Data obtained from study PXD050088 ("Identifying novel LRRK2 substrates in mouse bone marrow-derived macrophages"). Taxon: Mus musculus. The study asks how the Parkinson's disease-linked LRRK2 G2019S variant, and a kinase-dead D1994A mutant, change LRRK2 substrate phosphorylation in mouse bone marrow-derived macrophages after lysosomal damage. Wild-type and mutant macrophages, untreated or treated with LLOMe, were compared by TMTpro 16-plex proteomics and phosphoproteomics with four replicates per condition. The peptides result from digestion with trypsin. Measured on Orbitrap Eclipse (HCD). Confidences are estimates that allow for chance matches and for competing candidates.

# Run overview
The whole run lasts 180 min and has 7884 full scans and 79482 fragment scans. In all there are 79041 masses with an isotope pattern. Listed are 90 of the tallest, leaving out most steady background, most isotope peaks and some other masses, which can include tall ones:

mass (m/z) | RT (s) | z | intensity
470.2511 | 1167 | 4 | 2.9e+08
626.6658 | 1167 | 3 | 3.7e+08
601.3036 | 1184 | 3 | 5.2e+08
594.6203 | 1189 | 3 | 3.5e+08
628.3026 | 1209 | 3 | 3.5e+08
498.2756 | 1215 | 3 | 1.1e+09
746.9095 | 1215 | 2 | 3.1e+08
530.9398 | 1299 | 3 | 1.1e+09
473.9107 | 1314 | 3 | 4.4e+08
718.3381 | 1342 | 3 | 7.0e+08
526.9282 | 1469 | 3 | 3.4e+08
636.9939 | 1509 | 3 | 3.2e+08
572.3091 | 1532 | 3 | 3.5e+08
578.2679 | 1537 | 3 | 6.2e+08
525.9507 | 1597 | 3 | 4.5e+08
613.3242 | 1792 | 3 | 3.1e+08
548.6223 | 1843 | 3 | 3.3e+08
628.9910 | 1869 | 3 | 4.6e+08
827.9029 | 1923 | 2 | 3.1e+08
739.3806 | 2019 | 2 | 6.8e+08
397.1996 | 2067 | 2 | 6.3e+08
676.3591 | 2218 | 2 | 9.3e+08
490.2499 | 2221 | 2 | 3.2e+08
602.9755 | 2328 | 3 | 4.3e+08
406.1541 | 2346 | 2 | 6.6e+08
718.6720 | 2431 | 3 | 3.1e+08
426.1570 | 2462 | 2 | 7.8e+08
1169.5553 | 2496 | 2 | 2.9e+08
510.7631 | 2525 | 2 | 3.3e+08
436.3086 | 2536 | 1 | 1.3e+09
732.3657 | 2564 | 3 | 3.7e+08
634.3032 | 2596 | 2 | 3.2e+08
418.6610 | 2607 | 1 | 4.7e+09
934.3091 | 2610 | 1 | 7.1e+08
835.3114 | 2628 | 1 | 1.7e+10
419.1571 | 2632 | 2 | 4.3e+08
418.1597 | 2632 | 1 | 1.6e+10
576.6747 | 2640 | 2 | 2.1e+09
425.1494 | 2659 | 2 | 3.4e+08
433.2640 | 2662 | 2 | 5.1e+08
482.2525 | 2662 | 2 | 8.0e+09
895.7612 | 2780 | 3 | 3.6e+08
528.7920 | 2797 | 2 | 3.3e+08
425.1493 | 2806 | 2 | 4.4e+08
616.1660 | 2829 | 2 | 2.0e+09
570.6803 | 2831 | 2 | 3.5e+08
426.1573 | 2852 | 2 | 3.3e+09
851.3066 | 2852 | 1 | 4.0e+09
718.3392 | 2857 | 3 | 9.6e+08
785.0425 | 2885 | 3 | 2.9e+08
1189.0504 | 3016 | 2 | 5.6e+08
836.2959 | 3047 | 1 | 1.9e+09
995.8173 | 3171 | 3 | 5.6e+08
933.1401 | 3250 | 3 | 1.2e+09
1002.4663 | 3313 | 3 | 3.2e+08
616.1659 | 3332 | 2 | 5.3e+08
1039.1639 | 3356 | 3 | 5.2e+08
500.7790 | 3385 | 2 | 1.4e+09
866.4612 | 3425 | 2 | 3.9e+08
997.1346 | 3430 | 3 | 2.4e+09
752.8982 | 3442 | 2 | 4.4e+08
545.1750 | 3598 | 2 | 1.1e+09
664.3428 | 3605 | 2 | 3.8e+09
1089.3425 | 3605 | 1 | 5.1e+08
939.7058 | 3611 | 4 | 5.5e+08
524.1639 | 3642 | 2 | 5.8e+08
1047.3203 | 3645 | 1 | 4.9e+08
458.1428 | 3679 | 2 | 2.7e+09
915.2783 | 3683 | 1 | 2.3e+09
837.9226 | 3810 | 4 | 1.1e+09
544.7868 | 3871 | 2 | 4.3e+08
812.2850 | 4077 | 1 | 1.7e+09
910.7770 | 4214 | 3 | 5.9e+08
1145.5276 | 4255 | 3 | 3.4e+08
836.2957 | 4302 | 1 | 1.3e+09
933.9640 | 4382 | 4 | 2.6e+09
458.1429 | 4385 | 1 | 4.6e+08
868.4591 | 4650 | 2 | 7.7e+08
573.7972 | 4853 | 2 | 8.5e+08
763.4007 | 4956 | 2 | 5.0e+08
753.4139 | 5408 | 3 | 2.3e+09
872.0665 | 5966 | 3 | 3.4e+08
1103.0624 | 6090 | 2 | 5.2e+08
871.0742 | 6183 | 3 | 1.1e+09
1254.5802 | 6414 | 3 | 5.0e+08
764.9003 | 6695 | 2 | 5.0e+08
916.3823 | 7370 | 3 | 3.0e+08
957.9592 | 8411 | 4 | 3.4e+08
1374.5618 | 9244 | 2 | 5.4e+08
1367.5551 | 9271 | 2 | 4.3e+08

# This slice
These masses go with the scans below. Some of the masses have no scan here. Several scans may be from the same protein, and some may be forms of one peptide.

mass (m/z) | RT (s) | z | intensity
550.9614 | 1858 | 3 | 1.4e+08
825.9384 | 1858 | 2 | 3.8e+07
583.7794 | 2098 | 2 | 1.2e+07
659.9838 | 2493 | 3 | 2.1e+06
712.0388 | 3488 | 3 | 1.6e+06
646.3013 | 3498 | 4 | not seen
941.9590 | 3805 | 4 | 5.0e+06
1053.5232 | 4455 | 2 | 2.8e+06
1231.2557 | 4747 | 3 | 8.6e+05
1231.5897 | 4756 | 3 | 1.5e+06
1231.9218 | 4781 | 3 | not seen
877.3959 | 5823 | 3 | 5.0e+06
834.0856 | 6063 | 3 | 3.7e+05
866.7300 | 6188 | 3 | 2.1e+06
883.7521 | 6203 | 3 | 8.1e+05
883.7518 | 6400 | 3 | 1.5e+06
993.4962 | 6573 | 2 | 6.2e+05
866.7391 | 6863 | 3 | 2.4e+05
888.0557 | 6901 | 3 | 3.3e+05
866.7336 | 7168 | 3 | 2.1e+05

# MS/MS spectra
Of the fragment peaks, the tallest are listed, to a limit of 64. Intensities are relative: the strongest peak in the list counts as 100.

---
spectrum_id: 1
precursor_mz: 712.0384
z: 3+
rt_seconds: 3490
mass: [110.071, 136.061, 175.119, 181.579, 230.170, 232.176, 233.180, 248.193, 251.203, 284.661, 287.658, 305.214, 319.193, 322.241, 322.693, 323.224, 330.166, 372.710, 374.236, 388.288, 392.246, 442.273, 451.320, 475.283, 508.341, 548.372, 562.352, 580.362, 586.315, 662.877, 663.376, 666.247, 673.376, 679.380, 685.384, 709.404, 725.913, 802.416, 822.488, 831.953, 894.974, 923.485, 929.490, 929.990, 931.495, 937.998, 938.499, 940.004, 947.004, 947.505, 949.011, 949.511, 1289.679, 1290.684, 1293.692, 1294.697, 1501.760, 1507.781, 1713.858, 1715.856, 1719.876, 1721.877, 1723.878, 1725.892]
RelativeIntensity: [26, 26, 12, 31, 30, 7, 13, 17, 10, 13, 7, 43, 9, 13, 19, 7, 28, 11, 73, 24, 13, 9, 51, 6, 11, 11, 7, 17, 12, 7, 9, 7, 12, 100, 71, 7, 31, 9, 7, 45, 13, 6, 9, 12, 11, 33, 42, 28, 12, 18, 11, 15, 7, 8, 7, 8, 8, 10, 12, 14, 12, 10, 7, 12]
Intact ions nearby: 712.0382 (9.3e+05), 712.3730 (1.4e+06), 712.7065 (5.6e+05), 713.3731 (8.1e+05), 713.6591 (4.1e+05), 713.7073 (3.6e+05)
Identified fragments: 451.320 = y1 +K(+304.21), 580.362 = y2 +E, 709.404 = y3 +E, 822.488 = y4 +I, 725.913 = y10²⁺, 831.953 = y12²⁺ +PD, 562.352 = y2-H2O, 586.315 = b3-H3PO4, 679.380 = precursor-H3PO4³⁺, 305.214 = cleaved tag
Sequence: (+304.21)-S(+79.97)PDSTANVRIEEK(+304.21)
Estimated confidence: 99%

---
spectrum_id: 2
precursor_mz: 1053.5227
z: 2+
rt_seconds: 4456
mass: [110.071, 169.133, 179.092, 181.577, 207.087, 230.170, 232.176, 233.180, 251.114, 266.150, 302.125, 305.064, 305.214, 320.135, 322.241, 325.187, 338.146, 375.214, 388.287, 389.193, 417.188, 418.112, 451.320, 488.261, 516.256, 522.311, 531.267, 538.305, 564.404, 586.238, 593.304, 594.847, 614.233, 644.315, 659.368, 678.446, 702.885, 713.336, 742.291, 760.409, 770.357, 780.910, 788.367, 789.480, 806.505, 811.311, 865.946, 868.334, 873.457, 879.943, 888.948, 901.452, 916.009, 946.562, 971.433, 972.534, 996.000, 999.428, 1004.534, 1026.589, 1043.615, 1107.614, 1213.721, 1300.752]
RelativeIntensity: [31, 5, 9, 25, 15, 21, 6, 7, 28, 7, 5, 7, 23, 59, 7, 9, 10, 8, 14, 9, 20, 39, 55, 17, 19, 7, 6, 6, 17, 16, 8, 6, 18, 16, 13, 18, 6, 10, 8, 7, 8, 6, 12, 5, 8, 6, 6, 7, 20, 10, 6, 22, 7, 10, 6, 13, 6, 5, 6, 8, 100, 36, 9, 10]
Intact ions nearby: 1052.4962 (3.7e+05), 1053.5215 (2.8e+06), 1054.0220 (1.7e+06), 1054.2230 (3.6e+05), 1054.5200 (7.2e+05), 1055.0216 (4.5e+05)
Identified fragments: 451.320 = y1 +K(+304.21), 564.404 = y2 +L, 678.446 = y3 +N, 806.505 = y4 +Q, 1107.614 = y7 +PGM(+15.99), 251.114 = b2 +(+42.01)-AH, 418.112 = b3 +S(+79.97), 614.233 = b5 +PV, 742.291 = b6 +Q, 999.428 = b9 +SGL, 789.480 = y4-NH3, 946.562 = y6-CH4SO, 1043.615 = y7-CH4SO, 1213.721 = y9-CH4SO, 1300.752 = y10-CH4SO, 320.135 = b3-H3PO4, 417.188 = b4-H3PO4, 516.256 = b5-H3PO4, 644.315 = b6-H3PO4, 811.311 = b7-H2O, 788.367 = b8-H3PO4, 868.334 = b8-H2O, 901.452 = b9-H3PO4, 586.238 = a5, 971.433 = a9, 1004.534 = precursor-H3PO4²⁺, 305.064 = internal-HS(+79.97), 325.187 = internal-PVQ, 110.071 = imm. H, 305.214 = cleaved tag
Sequence: (+42.01)-AHS(+79.97)PVQSGLPGM(+15.99)QNLK(+304.21)
Estimated confidence: 99%

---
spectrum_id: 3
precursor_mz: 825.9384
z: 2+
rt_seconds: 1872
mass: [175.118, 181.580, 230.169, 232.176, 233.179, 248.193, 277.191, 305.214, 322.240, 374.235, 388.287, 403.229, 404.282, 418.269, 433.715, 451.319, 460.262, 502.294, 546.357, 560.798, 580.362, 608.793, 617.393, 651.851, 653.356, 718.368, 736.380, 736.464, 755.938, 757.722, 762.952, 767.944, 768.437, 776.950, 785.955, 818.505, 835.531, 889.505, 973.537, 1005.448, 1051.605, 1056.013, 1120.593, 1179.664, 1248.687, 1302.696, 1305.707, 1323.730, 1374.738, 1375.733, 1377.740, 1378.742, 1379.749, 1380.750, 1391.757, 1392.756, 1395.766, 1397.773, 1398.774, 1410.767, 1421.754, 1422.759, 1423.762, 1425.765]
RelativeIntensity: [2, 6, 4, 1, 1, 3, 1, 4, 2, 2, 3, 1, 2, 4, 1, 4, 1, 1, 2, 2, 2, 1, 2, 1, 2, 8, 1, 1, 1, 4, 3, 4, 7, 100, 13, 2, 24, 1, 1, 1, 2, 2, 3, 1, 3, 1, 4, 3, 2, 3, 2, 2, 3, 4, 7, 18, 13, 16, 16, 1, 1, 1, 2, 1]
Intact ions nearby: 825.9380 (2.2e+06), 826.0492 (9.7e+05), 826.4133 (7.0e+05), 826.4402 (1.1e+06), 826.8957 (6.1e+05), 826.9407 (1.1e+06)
Identified fragments: 451.319 = y1 +K(+304.21), 580.362 = y2 +E, 736.464 = y3 +R, 835.531 = y4 +V, 418.269 = y4²⁺, 1051.605 = y6 +TD, 1179.664 = y7 +Q, 818.505 = y4-NH3, 502.294 = b2-H3PO4, 718.368 = b4-H3PO4, 973.537 = b6-H3PO4, 776.950 = precursor-H3PO4²⁺, 305.214 = cleaved tag
Sequence: (+304.21)-S(+79.97)QTDVREK(+304.21)
Estimated confidence: 99%

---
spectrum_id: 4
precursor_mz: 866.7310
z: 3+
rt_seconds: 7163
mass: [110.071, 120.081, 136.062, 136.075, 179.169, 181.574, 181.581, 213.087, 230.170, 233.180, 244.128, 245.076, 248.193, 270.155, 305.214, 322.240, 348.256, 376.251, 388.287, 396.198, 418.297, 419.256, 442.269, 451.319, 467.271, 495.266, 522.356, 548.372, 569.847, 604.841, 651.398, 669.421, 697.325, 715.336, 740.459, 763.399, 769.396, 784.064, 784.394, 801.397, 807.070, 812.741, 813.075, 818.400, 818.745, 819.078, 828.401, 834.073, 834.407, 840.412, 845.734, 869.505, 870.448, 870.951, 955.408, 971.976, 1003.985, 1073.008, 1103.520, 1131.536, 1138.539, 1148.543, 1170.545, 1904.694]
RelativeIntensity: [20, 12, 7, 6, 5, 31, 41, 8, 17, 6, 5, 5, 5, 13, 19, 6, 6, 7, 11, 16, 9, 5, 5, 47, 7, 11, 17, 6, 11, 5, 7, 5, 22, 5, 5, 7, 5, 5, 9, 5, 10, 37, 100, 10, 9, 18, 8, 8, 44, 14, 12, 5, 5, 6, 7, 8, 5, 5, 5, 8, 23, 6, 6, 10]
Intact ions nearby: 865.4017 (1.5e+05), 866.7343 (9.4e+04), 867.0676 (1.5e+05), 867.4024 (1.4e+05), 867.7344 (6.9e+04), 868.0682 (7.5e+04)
Identified fragments: 451.319 = y1 +K(+304.21), 522.356 = y2 +A, 669.421 = y3 +F, 740.459 = y4 +A, 869.505 = y5 +E, 569.847 = y7²⁺ +LR, 270.155 = b2 +(+42.01)-AR, 396.198 = b4-H3PO4, 495.266 = b5-H3PO4, 697.325 = b7-H3PO4, 955.408 = b9-H3PO4, 834.073 = precursor-H3PO4³⁺, 120.081 = imm. F, 305.214 = cleaved tag
Sequence: (+42.01)-ARGS(+79.97)VSDEEM(+15.99)MELREAFAK(+304.21)
Estimated confidence: 50%
Alternatives: (+42.01)-ARGS(+79.97)VSDEEMM(+15.99)ELREAFAK(+304.21), 40%; (+42.01)-ARGSVS(+79.97)DEEM(+15.99)MELREAFAK(+304.21), 10%
Same sequence; the site is what is uncertain.

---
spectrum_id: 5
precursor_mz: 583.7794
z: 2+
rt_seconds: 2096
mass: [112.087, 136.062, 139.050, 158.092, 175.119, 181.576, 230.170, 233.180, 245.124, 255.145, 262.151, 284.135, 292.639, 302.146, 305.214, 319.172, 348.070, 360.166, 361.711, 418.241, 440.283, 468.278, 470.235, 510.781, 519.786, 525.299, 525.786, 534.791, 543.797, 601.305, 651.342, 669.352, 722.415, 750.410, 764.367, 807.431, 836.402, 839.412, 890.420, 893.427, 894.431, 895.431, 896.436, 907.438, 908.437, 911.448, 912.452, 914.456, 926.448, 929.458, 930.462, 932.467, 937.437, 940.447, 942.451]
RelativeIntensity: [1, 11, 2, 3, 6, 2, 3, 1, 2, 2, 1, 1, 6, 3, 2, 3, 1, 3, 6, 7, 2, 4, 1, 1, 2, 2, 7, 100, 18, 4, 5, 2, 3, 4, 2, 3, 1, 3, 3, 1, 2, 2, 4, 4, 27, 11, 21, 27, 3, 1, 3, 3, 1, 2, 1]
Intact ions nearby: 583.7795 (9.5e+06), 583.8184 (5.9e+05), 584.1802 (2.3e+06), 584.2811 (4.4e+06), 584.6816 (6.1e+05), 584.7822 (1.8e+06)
Identified fragments: 175.119 = y1 +R, 262.151 = y2 +S, 319.172 = y3 +G, 418.241 = y4 +V, 468.278 = b1 +(+304.21)-Y, 525.299 = b2 +G, 158.092 = y1-NH3, 245.124 = y2-NH3, 302.146 = y3-NH3, 601.305 = y7-H3PO4, 651.342 = b4-H3PO4, 750.410 = b5-H3PO4, 807.431 = b6-H3PO4, 440.283 = a1, 534.791 = precursor-H3PO4²⁺, 112.087 = imm. R-NH3, 305.214 = cleaved tag
Sequence: (+304.21)-YGGS(+79.97)VGSR
Estimated confidence: 99%

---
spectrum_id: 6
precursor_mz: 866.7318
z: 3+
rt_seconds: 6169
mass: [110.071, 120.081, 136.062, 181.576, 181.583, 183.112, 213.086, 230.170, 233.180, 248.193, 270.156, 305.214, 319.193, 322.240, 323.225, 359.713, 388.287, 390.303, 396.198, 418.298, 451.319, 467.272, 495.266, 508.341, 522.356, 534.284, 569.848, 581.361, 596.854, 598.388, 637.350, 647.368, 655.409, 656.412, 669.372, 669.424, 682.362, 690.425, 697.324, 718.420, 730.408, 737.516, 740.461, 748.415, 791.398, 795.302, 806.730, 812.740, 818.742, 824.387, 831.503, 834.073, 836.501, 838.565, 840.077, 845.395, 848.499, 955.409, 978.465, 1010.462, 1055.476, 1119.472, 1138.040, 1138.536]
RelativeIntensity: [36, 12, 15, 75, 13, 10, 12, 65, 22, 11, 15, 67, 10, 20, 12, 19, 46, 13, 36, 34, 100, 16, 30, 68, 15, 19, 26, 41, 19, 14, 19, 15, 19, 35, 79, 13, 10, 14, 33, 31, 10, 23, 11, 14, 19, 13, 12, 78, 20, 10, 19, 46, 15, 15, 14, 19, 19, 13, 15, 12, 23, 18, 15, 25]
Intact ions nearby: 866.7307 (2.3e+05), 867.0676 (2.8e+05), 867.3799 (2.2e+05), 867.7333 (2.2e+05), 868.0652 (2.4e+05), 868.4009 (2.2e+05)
Identified fragments: 451.319 = y1 +K(+304.21), 522.356 = y2 +A, 669.424 = y3 +F, 740.461 = y4 +A, 569.848 = y7²⁺ +LRE, 270.156 = b2 +(+42.01)-AR, 795.302 = b7, 396.198 = b4-H3PO4, 495.266 = b5-H3PO4, 697.324 = b7-H3PO4, 955.409 = b9-H3PO4, 834.073 = precursor-H3PO4³⁺, 845.395 = precursor-CH4SO³⁺, 120.081 = imm. F, 305.214 = cleaved tag
Sequence: (+42.01)-ARGS(+79.97)VSDEEM(+15.99)MELREAFAK(+304.21)
Estimated confidence: 75%
Alternatives: (+42.01)-ARGSVS(+79.97)DEEM(+15.99)MELREAFAK(+304.21), 15%; (+42.01)-ARGSVS(+79.97)DEEMM(+15.99)ELREAFAK(+304.21), 10%
Same sequence; the site is what is uncertain.

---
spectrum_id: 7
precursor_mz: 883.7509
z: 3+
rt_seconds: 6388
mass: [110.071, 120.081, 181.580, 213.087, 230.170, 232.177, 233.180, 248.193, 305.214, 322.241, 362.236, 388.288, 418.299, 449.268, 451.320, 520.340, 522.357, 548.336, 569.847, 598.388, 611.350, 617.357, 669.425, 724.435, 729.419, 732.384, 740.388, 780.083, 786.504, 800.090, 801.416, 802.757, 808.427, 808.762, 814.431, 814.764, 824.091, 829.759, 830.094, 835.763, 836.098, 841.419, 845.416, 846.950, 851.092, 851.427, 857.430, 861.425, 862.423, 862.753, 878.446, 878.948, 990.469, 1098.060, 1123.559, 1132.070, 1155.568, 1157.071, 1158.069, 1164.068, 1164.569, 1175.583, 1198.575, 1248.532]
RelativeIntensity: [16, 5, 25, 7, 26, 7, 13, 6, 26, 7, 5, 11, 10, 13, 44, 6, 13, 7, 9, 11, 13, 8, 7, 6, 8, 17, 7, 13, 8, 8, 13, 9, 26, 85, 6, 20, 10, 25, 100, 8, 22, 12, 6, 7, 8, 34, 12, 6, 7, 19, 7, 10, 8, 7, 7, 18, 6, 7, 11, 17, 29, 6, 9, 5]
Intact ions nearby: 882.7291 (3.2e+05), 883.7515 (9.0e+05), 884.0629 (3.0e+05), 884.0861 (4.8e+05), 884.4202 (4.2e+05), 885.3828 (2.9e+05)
Identified fragments: 451.320 = y1 +K(+304.21), 522.357 = y2 +A, 669.425 = y3 +F, 569.847 = y7²⁺, 362.236 = b1 +(+304.21)-G, 449.268 = b2 +S, 548.336 = b3 +V, 617.357 = b4-H3PO4, 732.384 = b5-H3PO4, 861.425 = b6-H3PO4, 990.469 = b7-H3PO4, 520.340 = a3, 851.092 = precursor-H3PO4³⁺, 862.423 = precursor-CH4SO³⁺, 120.081 = imm. F, 305.214 = cleaved tag, 862.753 = precursor-CH4SO³⁺ iso1
Sequence: (+304.21)-GSVS(+79.97)DEEM(+15.99)M(+15.99)ELREAFAK(+304.21)
Estimated confidence: 99%

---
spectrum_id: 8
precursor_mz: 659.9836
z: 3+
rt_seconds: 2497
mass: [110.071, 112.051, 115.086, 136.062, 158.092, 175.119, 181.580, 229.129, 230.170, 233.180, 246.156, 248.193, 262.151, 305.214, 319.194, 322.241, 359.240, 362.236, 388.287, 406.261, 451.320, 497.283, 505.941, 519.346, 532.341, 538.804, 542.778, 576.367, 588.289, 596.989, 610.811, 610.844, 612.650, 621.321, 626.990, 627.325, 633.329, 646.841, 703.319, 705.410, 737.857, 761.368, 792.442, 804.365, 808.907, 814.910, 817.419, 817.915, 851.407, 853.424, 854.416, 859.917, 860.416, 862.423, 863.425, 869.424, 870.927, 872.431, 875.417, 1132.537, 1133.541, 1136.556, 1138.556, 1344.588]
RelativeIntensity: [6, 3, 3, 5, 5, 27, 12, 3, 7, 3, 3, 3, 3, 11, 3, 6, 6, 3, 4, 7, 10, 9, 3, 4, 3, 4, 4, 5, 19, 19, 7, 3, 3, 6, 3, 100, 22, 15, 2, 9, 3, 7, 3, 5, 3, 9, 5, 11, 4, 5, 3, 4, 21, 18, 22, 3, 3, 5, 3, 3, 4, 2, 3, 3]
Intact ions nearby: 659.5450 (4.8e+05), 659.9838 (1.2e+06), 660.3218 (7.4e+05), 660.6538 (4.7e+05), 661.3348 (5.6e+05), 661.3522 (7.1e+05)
Identified fragments: 175.119 = y1 +R, 246.156 = y2 +A, 359.240 = y3 +L, 406.261 = b1 +(+304.21)-T, 519.346 = b2 +L, 576.367 = b3 +G, 705.410 = b4 +E, 792.442 = b5 +S, 538.804 = b7²⁺ +QR, 646.841 = b9²⁺ +TD, 158.092 = y1-NH3, 229.129 = y2-NH3, 588.289 = y5-H3PO4, 703.319 = y6-H3PO4, 804.365 = y7-H3PO4, 737.857 = y13-H3PO4²⁺, 761.368 = b11-H3PO4²⁺, 817.915 = b12-H3PO4²⁺, 853.424 = b13-H3PO4²⁺, 627.325 = precursor-H3PO4³⁺, 305.214 = cleaved tag
Sequence: (+304.21)-TLGESQRTDC(+57.02)S(+79.97)LAR
Estimated confidence: 99%

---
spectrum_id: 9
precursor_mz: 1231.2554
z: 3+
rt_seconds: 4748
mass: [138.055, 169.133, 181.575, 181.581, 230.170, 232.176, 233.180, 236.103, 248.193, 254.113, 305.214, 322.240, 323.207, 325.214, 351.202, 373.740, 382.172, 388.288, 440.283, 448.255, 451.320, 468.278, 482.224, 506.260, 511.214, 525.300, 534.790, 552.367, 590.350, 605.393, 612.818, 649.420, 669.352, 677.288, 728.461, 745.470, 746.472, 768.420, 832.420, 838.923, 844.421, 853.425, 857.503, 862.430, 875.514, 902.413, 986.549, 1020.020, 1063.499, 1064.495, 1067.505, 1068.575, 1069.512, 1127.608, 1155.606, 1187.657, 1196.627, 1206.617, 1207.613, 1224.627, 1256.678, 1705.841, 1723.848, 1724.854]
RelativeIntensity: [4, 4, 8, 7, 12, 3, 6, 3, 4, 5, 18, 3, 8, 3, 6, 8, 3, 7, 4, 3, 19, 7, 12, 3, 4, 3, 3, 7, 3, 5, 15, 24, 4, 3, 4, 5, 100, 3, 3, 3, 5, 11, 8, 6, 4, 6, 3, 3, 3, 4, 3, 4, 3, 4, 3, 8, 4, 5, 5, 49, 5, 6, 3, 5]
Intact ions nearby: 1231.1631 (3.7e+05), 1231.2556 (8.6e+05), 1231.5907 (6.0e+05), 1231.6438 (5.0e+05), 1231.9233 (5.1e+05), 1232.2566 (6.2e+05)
Identified fragments: 451.320 = y1 +K(+304.21), 552.367 = y2 +T, 649.420 = y3 +P, 325.214 = y3²⁺, 746.472 = y4 +P, 373.740 = y4²⁺, 875.514 = y5 +E, 1187.657 = y8 +PSQ, 468.278 = b1 +(+304.21)-Y, 525.300 = b2 +G, 669.352 = b4 +GS, 768.420 = b5 +V, 1068.575 = b8 +GSR, 534.790 = b8²⁺, 1155.606 = b9 +S, 902.413 = b15²⁺, 728.461 = y4-H2O, 857.503 = y5-H2O, 986.549 = y6-NH3, 1256.678 = y9-H3PO4, 1224.627 = b10-H3PO4, 612.818 = b10-H3PO4²⁺, 1705.841 = b15-H3PO4, 853.425 = b15-H3PO4²⁺, 440.283 = a1, 1127.608 = a9, 351.202 = internal-PGPV, 448.255 = internal-PGPVP, 482.224 = internal-PPATD, 305.214 = cleaved tag
Sequence: (+304.21)-YGGSVGSRSS(+79.97)PPATDPGPVPSS(+79.97)PSQEPPTK(+304.21)
Estimated confidence: 90%
Alternatives: (+304.21)-YGGSVGSRSS(+79.97)PPATDPGPVPS(+79.97)SPSQEPPTK(+304.21), 5%
Same sequence; the site is what is uncertain.

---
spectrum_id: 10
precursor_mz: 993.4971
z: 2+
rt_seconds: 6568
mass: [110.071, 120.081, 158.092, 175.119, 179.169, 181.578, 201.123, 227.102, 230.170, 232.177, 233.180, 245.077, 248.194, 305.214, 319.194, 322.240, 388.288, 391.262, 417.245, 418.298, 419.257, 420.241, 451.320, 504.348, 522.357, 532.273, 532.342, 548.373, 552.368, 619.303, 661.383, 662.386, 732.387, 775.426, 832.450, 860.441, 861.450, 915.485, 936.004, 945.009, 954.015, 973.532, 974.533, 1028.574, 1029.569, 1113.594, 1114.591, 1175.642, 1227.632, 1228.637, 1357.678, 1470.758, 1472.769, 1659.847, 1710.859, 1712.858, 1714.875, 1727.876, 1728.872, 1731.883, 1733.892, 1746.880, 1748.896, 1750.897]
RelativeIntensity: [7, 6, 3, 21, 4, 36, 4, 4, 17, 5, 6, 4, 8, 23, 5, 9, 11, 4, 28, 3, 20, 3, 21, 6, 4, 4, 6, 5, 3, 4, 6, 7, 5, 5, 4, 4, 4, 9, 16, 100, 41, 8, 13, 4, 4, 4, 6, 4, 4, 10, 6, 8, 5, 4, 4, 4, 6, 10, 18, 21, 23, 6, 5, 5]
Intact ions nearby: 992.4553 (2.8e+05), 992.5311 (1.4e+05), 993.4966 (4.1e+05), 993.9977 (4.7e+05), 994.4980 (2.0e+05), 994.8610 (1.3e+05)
Identified fragments: 175.119 = y1 +R, 417.245 = y3 +LE, 532.273 = y4 +D, 619.303 = y5 +S, 732.387 = y6 +L, 860.441 = y7 +Q, 973.532 = y8 +L, 419.257 = b1 +(+304.21)-N, 532.342 = b2 +L, 661.383 = b3 +E, 775.426 = b4 +N, 832.450 = b5 +G, 158.092 = y1-NH3, 1113.594 = y10-H3PO4, 1227.632 = y11-H3PO4, 915.485 = b6-H3PO4, 1028.574 = b7-H3PO4, 391.262 = a1, 504.348 = a2, 305.214 = cleaved tag, 861.450 = y7 iso1, 1029.569 = b7-H3PO4 iso1, 1114.591 = y10-H3PO4 iso1
Sequence: (+304.21)-NLENGT(+79.97)LQLSDLER
Estimated confidence: 99%

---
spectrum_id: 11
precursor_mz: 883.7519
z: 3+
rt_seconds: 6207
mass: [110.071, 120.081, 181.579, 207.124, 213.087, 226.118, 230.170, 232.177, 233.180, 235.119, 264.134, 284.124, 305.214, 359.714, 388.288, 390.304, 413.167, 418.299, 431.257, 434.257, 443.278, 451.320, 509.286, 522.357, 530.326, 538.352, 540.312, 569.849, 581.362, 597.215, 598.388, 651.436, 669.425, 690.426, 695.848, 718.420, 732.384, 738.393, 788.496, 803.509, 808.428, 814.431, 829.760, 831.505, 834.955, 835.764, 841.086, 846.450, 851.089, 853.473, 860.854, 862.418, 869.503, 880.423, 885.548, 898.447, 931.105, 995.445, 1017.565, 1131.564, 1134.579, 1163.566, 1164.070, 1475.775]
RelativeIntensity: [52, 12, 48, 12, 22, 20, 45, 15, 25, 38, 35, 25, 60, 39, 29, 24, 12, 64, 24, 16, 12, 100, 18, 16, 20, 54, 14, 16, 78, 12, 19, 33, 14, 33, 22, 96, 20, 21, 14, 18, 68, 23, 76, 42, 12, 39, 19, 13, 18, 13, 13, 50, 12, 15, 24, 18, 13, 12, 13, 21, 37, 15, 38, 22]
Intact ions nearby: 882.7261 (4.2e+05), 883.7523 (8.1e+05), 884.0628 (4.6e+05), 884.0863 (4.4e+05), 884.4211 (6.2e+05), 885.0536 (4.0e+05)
Same precursor as scan 7, but 3 min earlier. A modification may sit on another residue here, which would move the fragments between the two sites. Recurring here: that scan's y1, y2, y3 and y7²⁺.
Identified fragments: 451.320 = y1 +K(+304.21), 522.357 = y2 +A, 669.425 = y3 +F, 869.503 = y5 +EA, 569.849 = y7²⁺ +LR, 431.257 = b2-H3PO4, 530.326 = b3-H3PO4, 732.384 = b5-H3PO4, 851.089 = precursor-H3PO4³⁺, 862.418 = precursor-CH4SO³⁺, 120.081 = imm. F, 305.214 = cleaved tag
Sequence: (+304.21)-GS(+79.97)VSDEEM(+15.99)M(+15.99)ELREAFAK(+304.21)
Estimated confidence: 85%
Alternatives: (+304.21)-GSVS(+79.97)DEEM(+15.99)M(+15.99)ELREAFAK(+304.21), 5%
Same sequence; the site is what is uncertain.

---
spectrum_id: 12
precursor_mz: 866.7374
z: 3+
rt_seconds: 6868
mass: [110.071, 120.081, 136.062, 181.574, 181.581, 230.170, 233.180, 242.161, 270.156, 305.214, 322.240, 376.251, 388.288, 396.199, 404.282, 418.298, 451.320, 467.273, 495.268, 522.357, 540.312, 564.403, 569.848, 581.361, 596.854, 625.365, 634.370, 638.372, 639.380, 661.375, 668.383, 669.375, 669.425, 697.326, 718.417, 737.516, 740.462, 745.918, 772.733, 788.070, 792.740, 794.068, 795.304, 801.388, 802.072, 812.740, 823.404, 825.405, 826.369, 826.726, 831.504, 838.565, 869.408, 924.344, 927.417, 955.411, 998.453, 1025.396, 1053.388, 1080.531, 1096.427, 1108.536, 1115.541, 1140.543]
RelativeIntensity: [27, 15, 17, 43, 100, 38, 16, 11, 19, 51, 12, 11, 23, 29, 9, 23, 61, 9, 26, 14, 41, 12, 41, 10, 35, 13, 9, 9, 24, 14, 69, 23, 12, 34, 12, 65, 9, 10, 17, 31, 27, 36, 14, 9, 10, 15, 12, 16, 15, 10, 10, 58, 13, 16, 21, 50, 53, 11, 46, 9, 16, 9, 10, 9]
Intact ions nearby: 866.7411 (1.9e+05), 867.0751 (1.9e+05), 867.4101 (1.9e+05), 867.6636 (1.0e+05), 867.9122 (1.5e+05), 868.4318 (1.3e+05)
Identified fragments: 451.320 = y1 +K(+304.21), 522.357 = y2 +A, 669.425 = y3 +F, 740.462 = y4 +A, 569.848 = y7²⁺ +LRE, 634.370 = y8²⁺ +E, 270.156 = b2 +(+42.01)-AR, 795.304 = b7, 924.344 = b8 +E, 1053.388 = b9 +E, 625.365 = y8-H2O²⁺, 396.199 = b4-H3PO4, 495.268 = b5-H3PO4, 697.326 = b7-H3PO4, 826.369 = b8-H3PO4, 955.411 = b9-H3PO4, 242.161 = a2, 1025.396 = a9, 120.081 = imm. F, 305.214 = cleaved tag
Sequence: (+42.01)-ARGS(+79.97)VSDEEM(+15.99)MELREAFAK(+304.21)
Estimated confidence: 50%
Alternatives: (+42.01)-ARGS(+79.97)VSDEEMM(+15.99)ELREAFAK(+304.21), 45%; (+42.01)-ARGSVS(+79.97)DEEM(+15.99)MELREAFAK(+304.21), 5%
Same sequence; the site is what is uncertain.

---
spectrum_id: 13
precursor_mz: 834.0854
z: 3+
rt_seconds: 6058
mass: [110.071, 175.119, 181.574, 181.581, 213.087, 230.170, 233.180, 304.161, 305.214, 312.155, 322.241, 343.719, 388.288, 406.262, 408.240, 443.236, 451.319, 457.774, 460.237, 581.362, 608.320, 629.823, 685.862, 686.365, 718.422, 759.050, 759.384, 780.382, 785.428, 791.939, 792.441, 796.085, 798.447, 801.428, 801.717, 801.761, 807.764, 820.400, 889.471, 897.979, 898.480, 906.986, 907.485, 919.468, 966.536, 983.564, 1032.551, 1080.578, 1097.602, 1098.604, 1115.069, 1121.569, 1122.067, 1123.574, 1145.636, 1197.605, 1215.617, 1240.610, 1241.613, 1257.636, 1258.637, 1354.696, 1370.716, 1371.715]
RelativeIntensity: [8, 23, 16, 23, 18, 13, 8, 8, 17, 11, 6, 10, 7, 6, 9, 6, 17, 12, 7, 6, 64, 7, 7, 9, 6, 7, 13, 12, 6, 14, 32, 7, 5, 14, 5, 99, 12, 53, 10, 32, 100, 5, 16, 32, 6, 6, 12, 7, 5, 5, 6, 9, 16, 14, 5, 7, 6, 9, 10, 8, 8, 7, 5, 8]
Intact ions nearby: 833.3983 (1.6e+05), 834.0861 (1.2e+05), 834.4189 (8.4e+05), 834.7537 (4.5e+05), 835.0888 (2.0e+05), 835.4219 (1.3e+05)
Identified fragments: 175.119 = y1 +R, 304.161 = y2 +E, 343.719 = y5²⁺ +LIR, 408.240 = y6²⁺ +E, 457.774 = y7²⁺ +V, 406.262 = b1 +(+304.21)-T, 608.320 = b3 +SD, 820.400 = b5 +PD, 919.468 = b6 +V, 1032.551 = b7 +I, 1145.636 = b8 +L, 443.236 = y3-NH3, 798.447 = y6-NH3, 983.564 = y8-H3PO4, 1097.602 = y9-H3PO4, 1257.636 = y10-H3PO4, 1370.716 = y11-H3PO4, 685.862 = y11-H3PO4²⁺, 791.939 = y13-H3PO4²⁺, 897.979 = y15-H3PO4²⁺, 801.428 = precursor-H3PO4³⁺, 312.155 = internal-PDV, 305.214 = cleaved tag, 686.365 = y11-H3PO4²⁺ iso1, 1098.604 = y9-H3PO4 iso1, 1258.637 = y10-H3PO4 iso1, 1371.715 = y11-H3PO4 iso1
Sequence: (+304.21)-TSDPDVILC(+57.02)NS(+79.97)VELIRER
Estimated confidence: 99%

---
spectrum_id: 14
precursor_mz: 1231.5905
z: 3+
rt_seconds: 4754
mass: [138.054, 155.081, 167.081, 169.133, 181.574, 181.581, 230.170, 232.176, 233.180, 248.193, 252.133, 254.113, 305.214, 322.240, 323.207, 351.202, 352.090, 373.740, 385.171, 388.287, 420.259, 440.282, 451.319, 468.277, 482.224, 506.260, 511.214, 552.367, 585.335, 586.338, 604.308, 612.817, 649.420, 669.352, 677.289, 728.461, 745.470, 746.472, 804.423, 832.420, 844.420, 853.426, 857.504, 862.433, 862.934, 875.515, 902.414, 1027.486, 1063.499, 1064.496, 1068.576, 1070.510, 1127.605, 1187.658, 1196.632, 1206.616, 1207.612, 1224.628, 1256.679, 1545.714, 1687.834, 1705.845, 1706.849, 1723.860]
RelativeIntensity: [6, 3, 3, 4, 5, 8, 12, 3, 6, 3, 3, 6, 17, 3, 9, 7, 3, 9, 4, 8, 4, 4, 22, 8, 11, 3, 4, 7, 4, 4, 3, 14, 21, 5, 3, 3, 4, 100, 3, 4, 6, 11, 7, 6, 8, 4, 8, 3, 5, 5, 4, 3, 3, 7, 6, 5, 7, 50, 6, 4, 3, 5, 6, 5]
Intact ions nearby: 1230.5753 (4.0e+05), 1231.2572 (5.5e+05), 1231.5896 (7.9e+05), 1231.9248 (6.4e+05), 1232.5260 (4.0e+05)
Identified fragments: 451.319 = y1 +K(+304.21), 552.367 = y2 +T, 649.420 = y3 +P, 746.472 = y4 +P, 373.740 = y4²⁺, 875.515 = y5 +E, 1187.658 = y8 +PSQ, 468.277 = b1 +(+304.21)-Y, 669.352 = b4 +GGS, 1068.576 = b8, 902.414 = b15²⁺, 728.461 = y4-H2O, 857.504 = y5-H2O, 1256.679 = y9-H3PO4, 1224.628 = b10-H3PO4, 612.817 = b10-H3PO4²⁺, 1705.845 = b15-H3PO4, 853.426 = b15-H3PO4²⁺, 440.282 = a1, 155.081 = internal-PG, 252.133 = internal-PGP, 351.202 = internal-PGPV, 352.090 = internal-SS(+79.97)P, 385.171 = internal-PATD, 482.224 = internal-PPATD, 305.214 = cleaved tag, 1706.849 = b15-H3PO4 iso1
Sequence: (+304.21)-YGGSVGSRSS(+79.97)PPATDPGPVPSS(+79.97)PSQEPPTK(+304.21) picked at isotope +1
Estimated confidence: 70%
Alternatives: (+304.21)-YGGSVGSRS(+79.97)SPPATDPGPVPSS(+79.97)PSQEPPTK(+304.21) picked at isotope +1, 10%; (+304.21)-YGGSVGSRSS(+79.97)PPATDPGPVPS(+79.97)SPSQEPPTK(+304.21) picked at isotope +1, 5%; another sequence or form, 15%
Same sequence; the site is what is uncertain.

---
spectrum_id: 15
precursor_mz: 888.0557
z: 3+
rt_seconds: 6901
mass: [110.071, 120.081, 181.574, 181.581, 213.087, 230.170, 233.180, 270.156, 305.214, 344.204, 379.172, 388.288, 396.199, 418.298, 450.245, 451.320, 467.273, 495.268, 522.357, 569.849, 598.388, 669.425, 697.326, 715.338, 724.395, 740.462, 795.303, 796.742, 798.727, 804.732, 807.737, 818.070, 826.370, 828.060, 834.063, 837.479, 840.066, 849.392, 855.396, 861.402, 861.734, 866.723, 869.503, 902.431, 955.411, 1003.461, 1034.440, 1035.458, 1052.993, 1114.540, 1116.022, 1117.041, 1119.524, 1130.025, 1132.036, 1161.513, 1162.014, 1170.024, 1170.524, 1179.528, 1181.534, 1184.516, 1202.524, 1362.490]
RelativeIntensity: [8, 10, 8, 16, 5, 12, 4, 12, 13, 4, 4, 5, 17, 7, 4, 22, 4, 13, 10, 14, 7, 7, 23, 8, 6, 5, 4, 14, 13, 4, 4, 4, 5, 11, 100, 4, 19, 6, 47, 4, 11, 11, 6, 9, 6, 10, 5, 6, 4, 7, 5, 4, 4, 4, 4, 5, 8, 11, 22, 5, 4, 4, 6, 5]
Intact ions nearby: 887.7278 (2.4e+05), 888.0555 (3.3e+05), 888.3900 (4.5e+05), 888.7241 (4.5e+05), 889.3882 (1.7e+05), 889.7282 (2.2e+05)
Relative to scan 11, this peptide measures about 12.91 Da heavier. The peaks in common include scan 11's y1, y2, y3, y5 and y7²⁺.
Identified fragments: 451.320 = y1 +K(+304.21), 522.357 = y2 +A, 669.425 = y3 +F, 740.462 = y4 +A, 869.503 = y5 +E, 569.849 = y7²⁺ +LR, 1035.458 = y14²⁺, 270.156 = b2 +(+42.01)-AR, 396.199 = b4-H3PO4, 495.268 = b5-H3PO4, 855.396 = precursor-H3PO4³⁺, 120.081 = imm. F, 305.214 = cleaved tag
Sequence: (+42.01)-ARGS(+79.97)VS(+79.97)DEEMMELREAFAK(+304.21)
Estimated confidence: 99%

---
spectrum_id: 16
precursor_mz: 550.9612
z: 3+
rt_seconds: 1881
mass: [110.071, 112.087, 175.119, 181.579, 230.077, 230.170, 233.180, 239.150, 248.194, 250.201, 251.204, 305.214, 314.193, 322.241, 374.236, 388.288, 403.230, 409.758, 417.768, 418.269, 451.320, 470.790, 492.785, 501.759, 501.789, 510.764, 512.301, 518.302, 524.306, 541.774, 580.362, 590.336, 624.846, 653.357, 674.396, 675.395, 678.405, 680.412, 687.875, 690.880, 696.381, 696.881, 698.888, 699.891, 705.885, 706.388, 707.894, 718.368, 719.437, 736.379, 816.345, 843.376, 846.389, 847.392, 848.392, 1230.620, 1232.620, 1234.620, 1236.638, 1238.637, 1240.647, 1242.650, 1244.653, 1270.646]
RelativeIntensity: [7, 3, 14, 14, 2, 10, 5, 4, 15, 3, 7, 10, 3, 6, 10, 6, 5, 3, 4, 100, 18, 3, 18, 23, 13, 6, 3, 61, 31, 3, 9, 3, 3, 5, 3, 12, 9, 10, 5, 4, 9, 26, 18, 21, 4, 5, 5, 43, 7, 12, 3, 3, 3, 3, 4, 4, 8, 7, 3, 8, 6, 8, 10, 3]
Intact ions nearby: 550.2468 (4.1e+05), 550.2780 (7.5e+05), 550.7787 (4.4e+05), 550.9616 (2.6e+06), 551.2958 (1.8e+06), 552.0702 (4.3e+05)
Same neutral mass as scan 3, at another charge and at about the same time. Shared peaks include that scan's y1, y2 and y4²⁺.
Identified fragments: 451.320 = y1 +K(+304.21), 580.362 = y2 +E, 418.269 = y4²⁺ +VR, 590.336 = y7²⁺ +QTD, 816.345 = b4, 719.437 = y3-NH3, 409.758 = y4-NH3²⁺, 718.368 = b4-H3PO4, 518.302 = precursor-H3PO4³⁺, 112.087 = imm. R-NH3, 305.214 = cleaved tag
Sequence: (+304.21)-S(+79.97)QTDVREK(+304.21)
Estimated confidence: 95%

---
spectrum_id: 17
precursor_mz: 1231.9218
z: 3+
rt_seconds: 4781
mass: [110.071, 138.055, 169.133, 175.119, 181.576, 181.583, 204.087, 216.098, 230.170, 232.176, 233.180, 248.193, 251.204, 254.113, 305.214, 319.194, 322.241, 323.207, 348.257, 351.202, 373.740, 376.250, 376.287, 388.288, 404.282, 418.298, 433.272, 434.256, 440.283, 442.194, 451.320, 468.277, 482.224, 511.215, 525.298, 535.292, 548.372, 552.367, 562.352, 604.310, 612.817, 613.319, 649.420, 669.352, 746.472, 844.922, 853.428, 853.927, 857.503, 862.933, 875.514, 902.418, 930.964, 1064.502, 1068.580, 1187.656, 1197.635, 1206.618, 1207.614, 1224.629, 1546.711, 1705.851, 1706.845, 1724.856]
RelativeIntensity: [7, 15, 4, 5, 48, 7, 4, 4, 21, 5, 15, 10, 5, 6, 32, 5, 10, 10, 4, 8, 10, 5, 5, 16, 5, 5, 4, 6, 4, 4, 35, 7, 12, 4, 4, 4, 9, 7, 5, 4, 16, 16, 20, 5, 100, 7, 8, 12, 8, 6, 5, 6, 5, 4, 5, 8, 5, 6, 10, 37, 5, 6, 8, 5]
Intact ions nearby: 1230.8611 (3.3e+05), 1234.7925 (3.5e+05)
Identified fragments: 451.320 = y1 +K(+304.21), 552.367 = y2 +T, 649.420 = y3 +P, 746.472 = y4 +P, 373.740 = y4²⁺, 875.514 = y5 +E, 1187.656 = y8 +PSQ, 468.277 = b1 +(+304.21)-Y, 525.298 = b2 +G, 669.352 = b4 +GS, 1068.580 = b8, 902.418 = b15²⁺, 857.503 = y5-H2O, 1546.711 = y27-H2O²⁺, 1224.629 = b10-H3PO4, 612.817 = b10-H3PO4²⁺, 1705.851 = b15-H3PO4, 853.428 = b15-H3PO4²⁺, 440.283 = a1, 216.098 = internal-SQ, 351.202 = internal-PGPV, 442.194 = internal-PSQE, 482.224 = internal-PPATD, 305.214 = cleaved tag, 613.319 = b10-H3PO4²⁺ iso1, 853.927 = b15-H3PO4²⁺ iso1, 1706.845 = b15-H3PO4 iso1
Sequence: (+304.21)-YGGSVGSRSS(+79.97)PPATDPGPVPSS(+79.97)PSQEPPTK(+304.21) picked at isotope +2
Estimated confidence: 55%
Alternatives: (+304.21)-YGGSVGSRSS(+79.97)PPATDPGPVPS(+79.97)SPSQEPPTK(+304.21) picked at isotope +2, 20%; (+304.21)-YGGSVGSRS(+79.97)SPPATDPGPVPSS(+79.97)PSQEPPTK(+304.21) picked at isotope +2, 10%; another sequence or form, 15%
Same sequence; the site is what is uncertain.

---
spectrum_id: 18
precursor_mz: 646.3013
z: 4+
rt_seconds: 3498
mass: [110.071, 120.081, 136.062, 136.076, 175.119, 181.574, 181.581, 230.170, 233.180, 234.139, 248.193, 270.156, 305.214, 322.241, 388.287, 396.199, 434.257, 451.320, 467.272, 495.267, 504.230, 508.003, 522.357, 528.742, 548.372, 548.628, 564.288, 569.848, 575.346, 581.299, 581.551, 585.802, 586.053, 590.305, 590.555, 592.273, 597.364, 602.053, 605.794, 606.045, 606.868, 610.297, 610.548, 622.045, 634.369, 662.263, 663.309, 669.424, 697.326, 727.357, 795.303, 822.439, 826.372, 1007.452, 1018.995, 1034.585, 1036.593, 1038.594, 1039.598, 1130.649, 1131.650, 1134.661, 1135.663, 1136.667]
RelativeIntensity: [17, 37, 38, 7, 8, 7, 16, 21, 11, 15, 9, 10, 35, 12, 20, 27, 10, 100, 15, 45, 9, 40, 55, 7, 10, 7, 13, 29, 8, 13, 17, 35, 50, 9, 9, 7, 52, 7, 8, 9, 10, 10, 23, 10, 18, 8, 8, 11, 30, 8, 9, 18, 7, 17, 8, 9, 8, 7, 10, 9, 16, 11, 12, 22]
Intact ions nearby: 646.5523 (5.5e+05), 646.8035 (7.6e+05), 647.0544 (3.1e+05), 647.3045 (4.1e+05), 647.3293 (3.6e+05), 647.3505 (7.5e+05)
Compared with scan 15, this peptide measures about 79.97 Da lighter. Recurring here: that scan's b2, y1, y2, y3 and y7²⁺.
Identified fragments: 451.320 = y1 +K(+304.21), 522.357 = y2 +A, 669.424 = y3 +F, 569.848 = y7²⁺, 634.369 = y8²⁺ +E, 270.156 = b2 +(+42.01)-AR, 795.303 = b7, 396.199 = b4-H3PO4, 495.267 = b5-H3PO4, 662.263 = b6-H2O, 697.326 = b7-H3PO4, 826.372 = b8-H3PO4, 120.081 = imm. F, 305.214 = cleaved tag
Sequence: (+42.01)-ARGS(+79.97)VSDEEMMELREAFAK(+304.21)
Estimated confidence: 95%

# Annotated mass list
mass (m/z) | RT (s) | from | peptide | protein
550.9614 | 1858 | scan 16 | (+304.21)-S(+79.97)QTDVREK(+304.21) | Ccny (or a close relative)
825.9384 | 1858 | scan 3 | (+304.21)-S(+79.97)QTDVREK(+304.21) | Ccny (or a close relative)
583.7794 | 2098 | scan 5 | (+304.21)-YGGS(+79.97)VGSR | Ubxn1
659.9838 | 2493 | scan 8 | (+304.21)-TLGESQRTDC(+57.02)S(+79.97)LAR | Srgap2
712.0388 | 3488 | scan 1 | (+304.21)-S(+79.97)PDSTANVRIEEK(+304.21) | Srgap2
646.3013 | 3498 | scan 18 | (+42.01)-ARGS(+79.97)VSDEEMMELREAFAK(+304.21) | Lcp1
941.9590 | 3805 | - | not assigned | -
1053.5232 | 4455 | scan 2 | (+42.01)-AHS(+79.97)PVQSGLPGM(+15.99)QNLK(+304.21) | Stk24
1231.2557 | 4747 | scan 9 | (+304.21)-YGGSVGSRSS(+79.97)PPATDPGPVPSS(+79.97)PSQEPPTK(+304.21) (site uncertain) | Ubxn1
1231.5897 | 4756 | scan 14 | (+304.21)-YGGSVGSRSS(+79.97)PPATDPGPVPSS(+79.97)PSQEPPTK(+304.21) picked at isotope +1 (site uncertain) | Ubxn1
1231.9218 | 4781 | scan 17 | (+304.21)-YGGSVGSRSS(+79.97)PPATDPGPVPSS(+79.97)PSQEPPTK(+304.21) picked at isotope +2 (site uncertain) | Ubxn1
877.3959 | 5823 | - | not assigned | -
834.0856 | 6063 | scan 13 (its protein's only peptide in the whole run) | (+304.21)-TSDPDVILC(+57.02)NS(+79.97)VELIRER | Slc7a6os (rests on one peptide)
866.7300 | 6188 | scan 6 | (+42.01)-ARGS(+79.97)VSDEEM(+15.99)MELREAFAK(+304.21) (site uncertain) | Lcp1
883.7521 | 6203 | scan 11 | (+304.21)-GS(+79.97)VSDEEM(+15.99)M(+15.99)ELREAFAK(+304.21) (site uncertain) | Lcp1
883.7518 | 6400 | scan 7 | (+304.21)-GSVS(+79.97)DEEM(+15.99)M(+15.99)ELREAFAK(+304.21) | Lcp1
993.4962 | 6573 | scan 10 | (+304.21)-NLENGT(+79.97)LQLSDLER | Stk24
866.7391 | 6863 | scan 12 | (+42.01)-ARGS(+79.97)VSDEEM(+15.99)MELREAFAK(+304.21) (site uncertain) | Lcp1
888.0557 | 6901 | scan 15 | (+42.01)-ARGS(+79.97)VS(+79.97)DEEMMELREAFAK(+304.21) | Lcp1
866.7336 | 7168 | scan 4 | (+42.01)-ARGS(+79.97)VSDEEM(+15.99)MELREAFAK(+304.21) (site uncertain) | Lcp1

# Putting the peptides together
- Scans 1 and 8: 2 peptides of SLIT-ROBO Rho GTPase-activating protein 2 (Srgap2, Q91Z67). These scans cover residues 206-218 and 477-490 of its 1071 residues.
- Scans 2 and 10: 2 peptides of Serine/threonine-protein kinase 24 (Stk24, Q99KH8). These scans cover residues 2-17 and 336-349 of its 431 residues.
- Scans 4, 6, 7, 11, 12, 15 and 18: 2 peptides of Plastin-2 (Lcp1, Q61233). These scans cover residues 2-20 of its 627 residues.
- Scans 5, 9, 14 and 17: 2 peptides of UBX domain-containing protein 1 (Ubxn1, Q922Y1). These scans cover residues 179-208 of its 297 residues.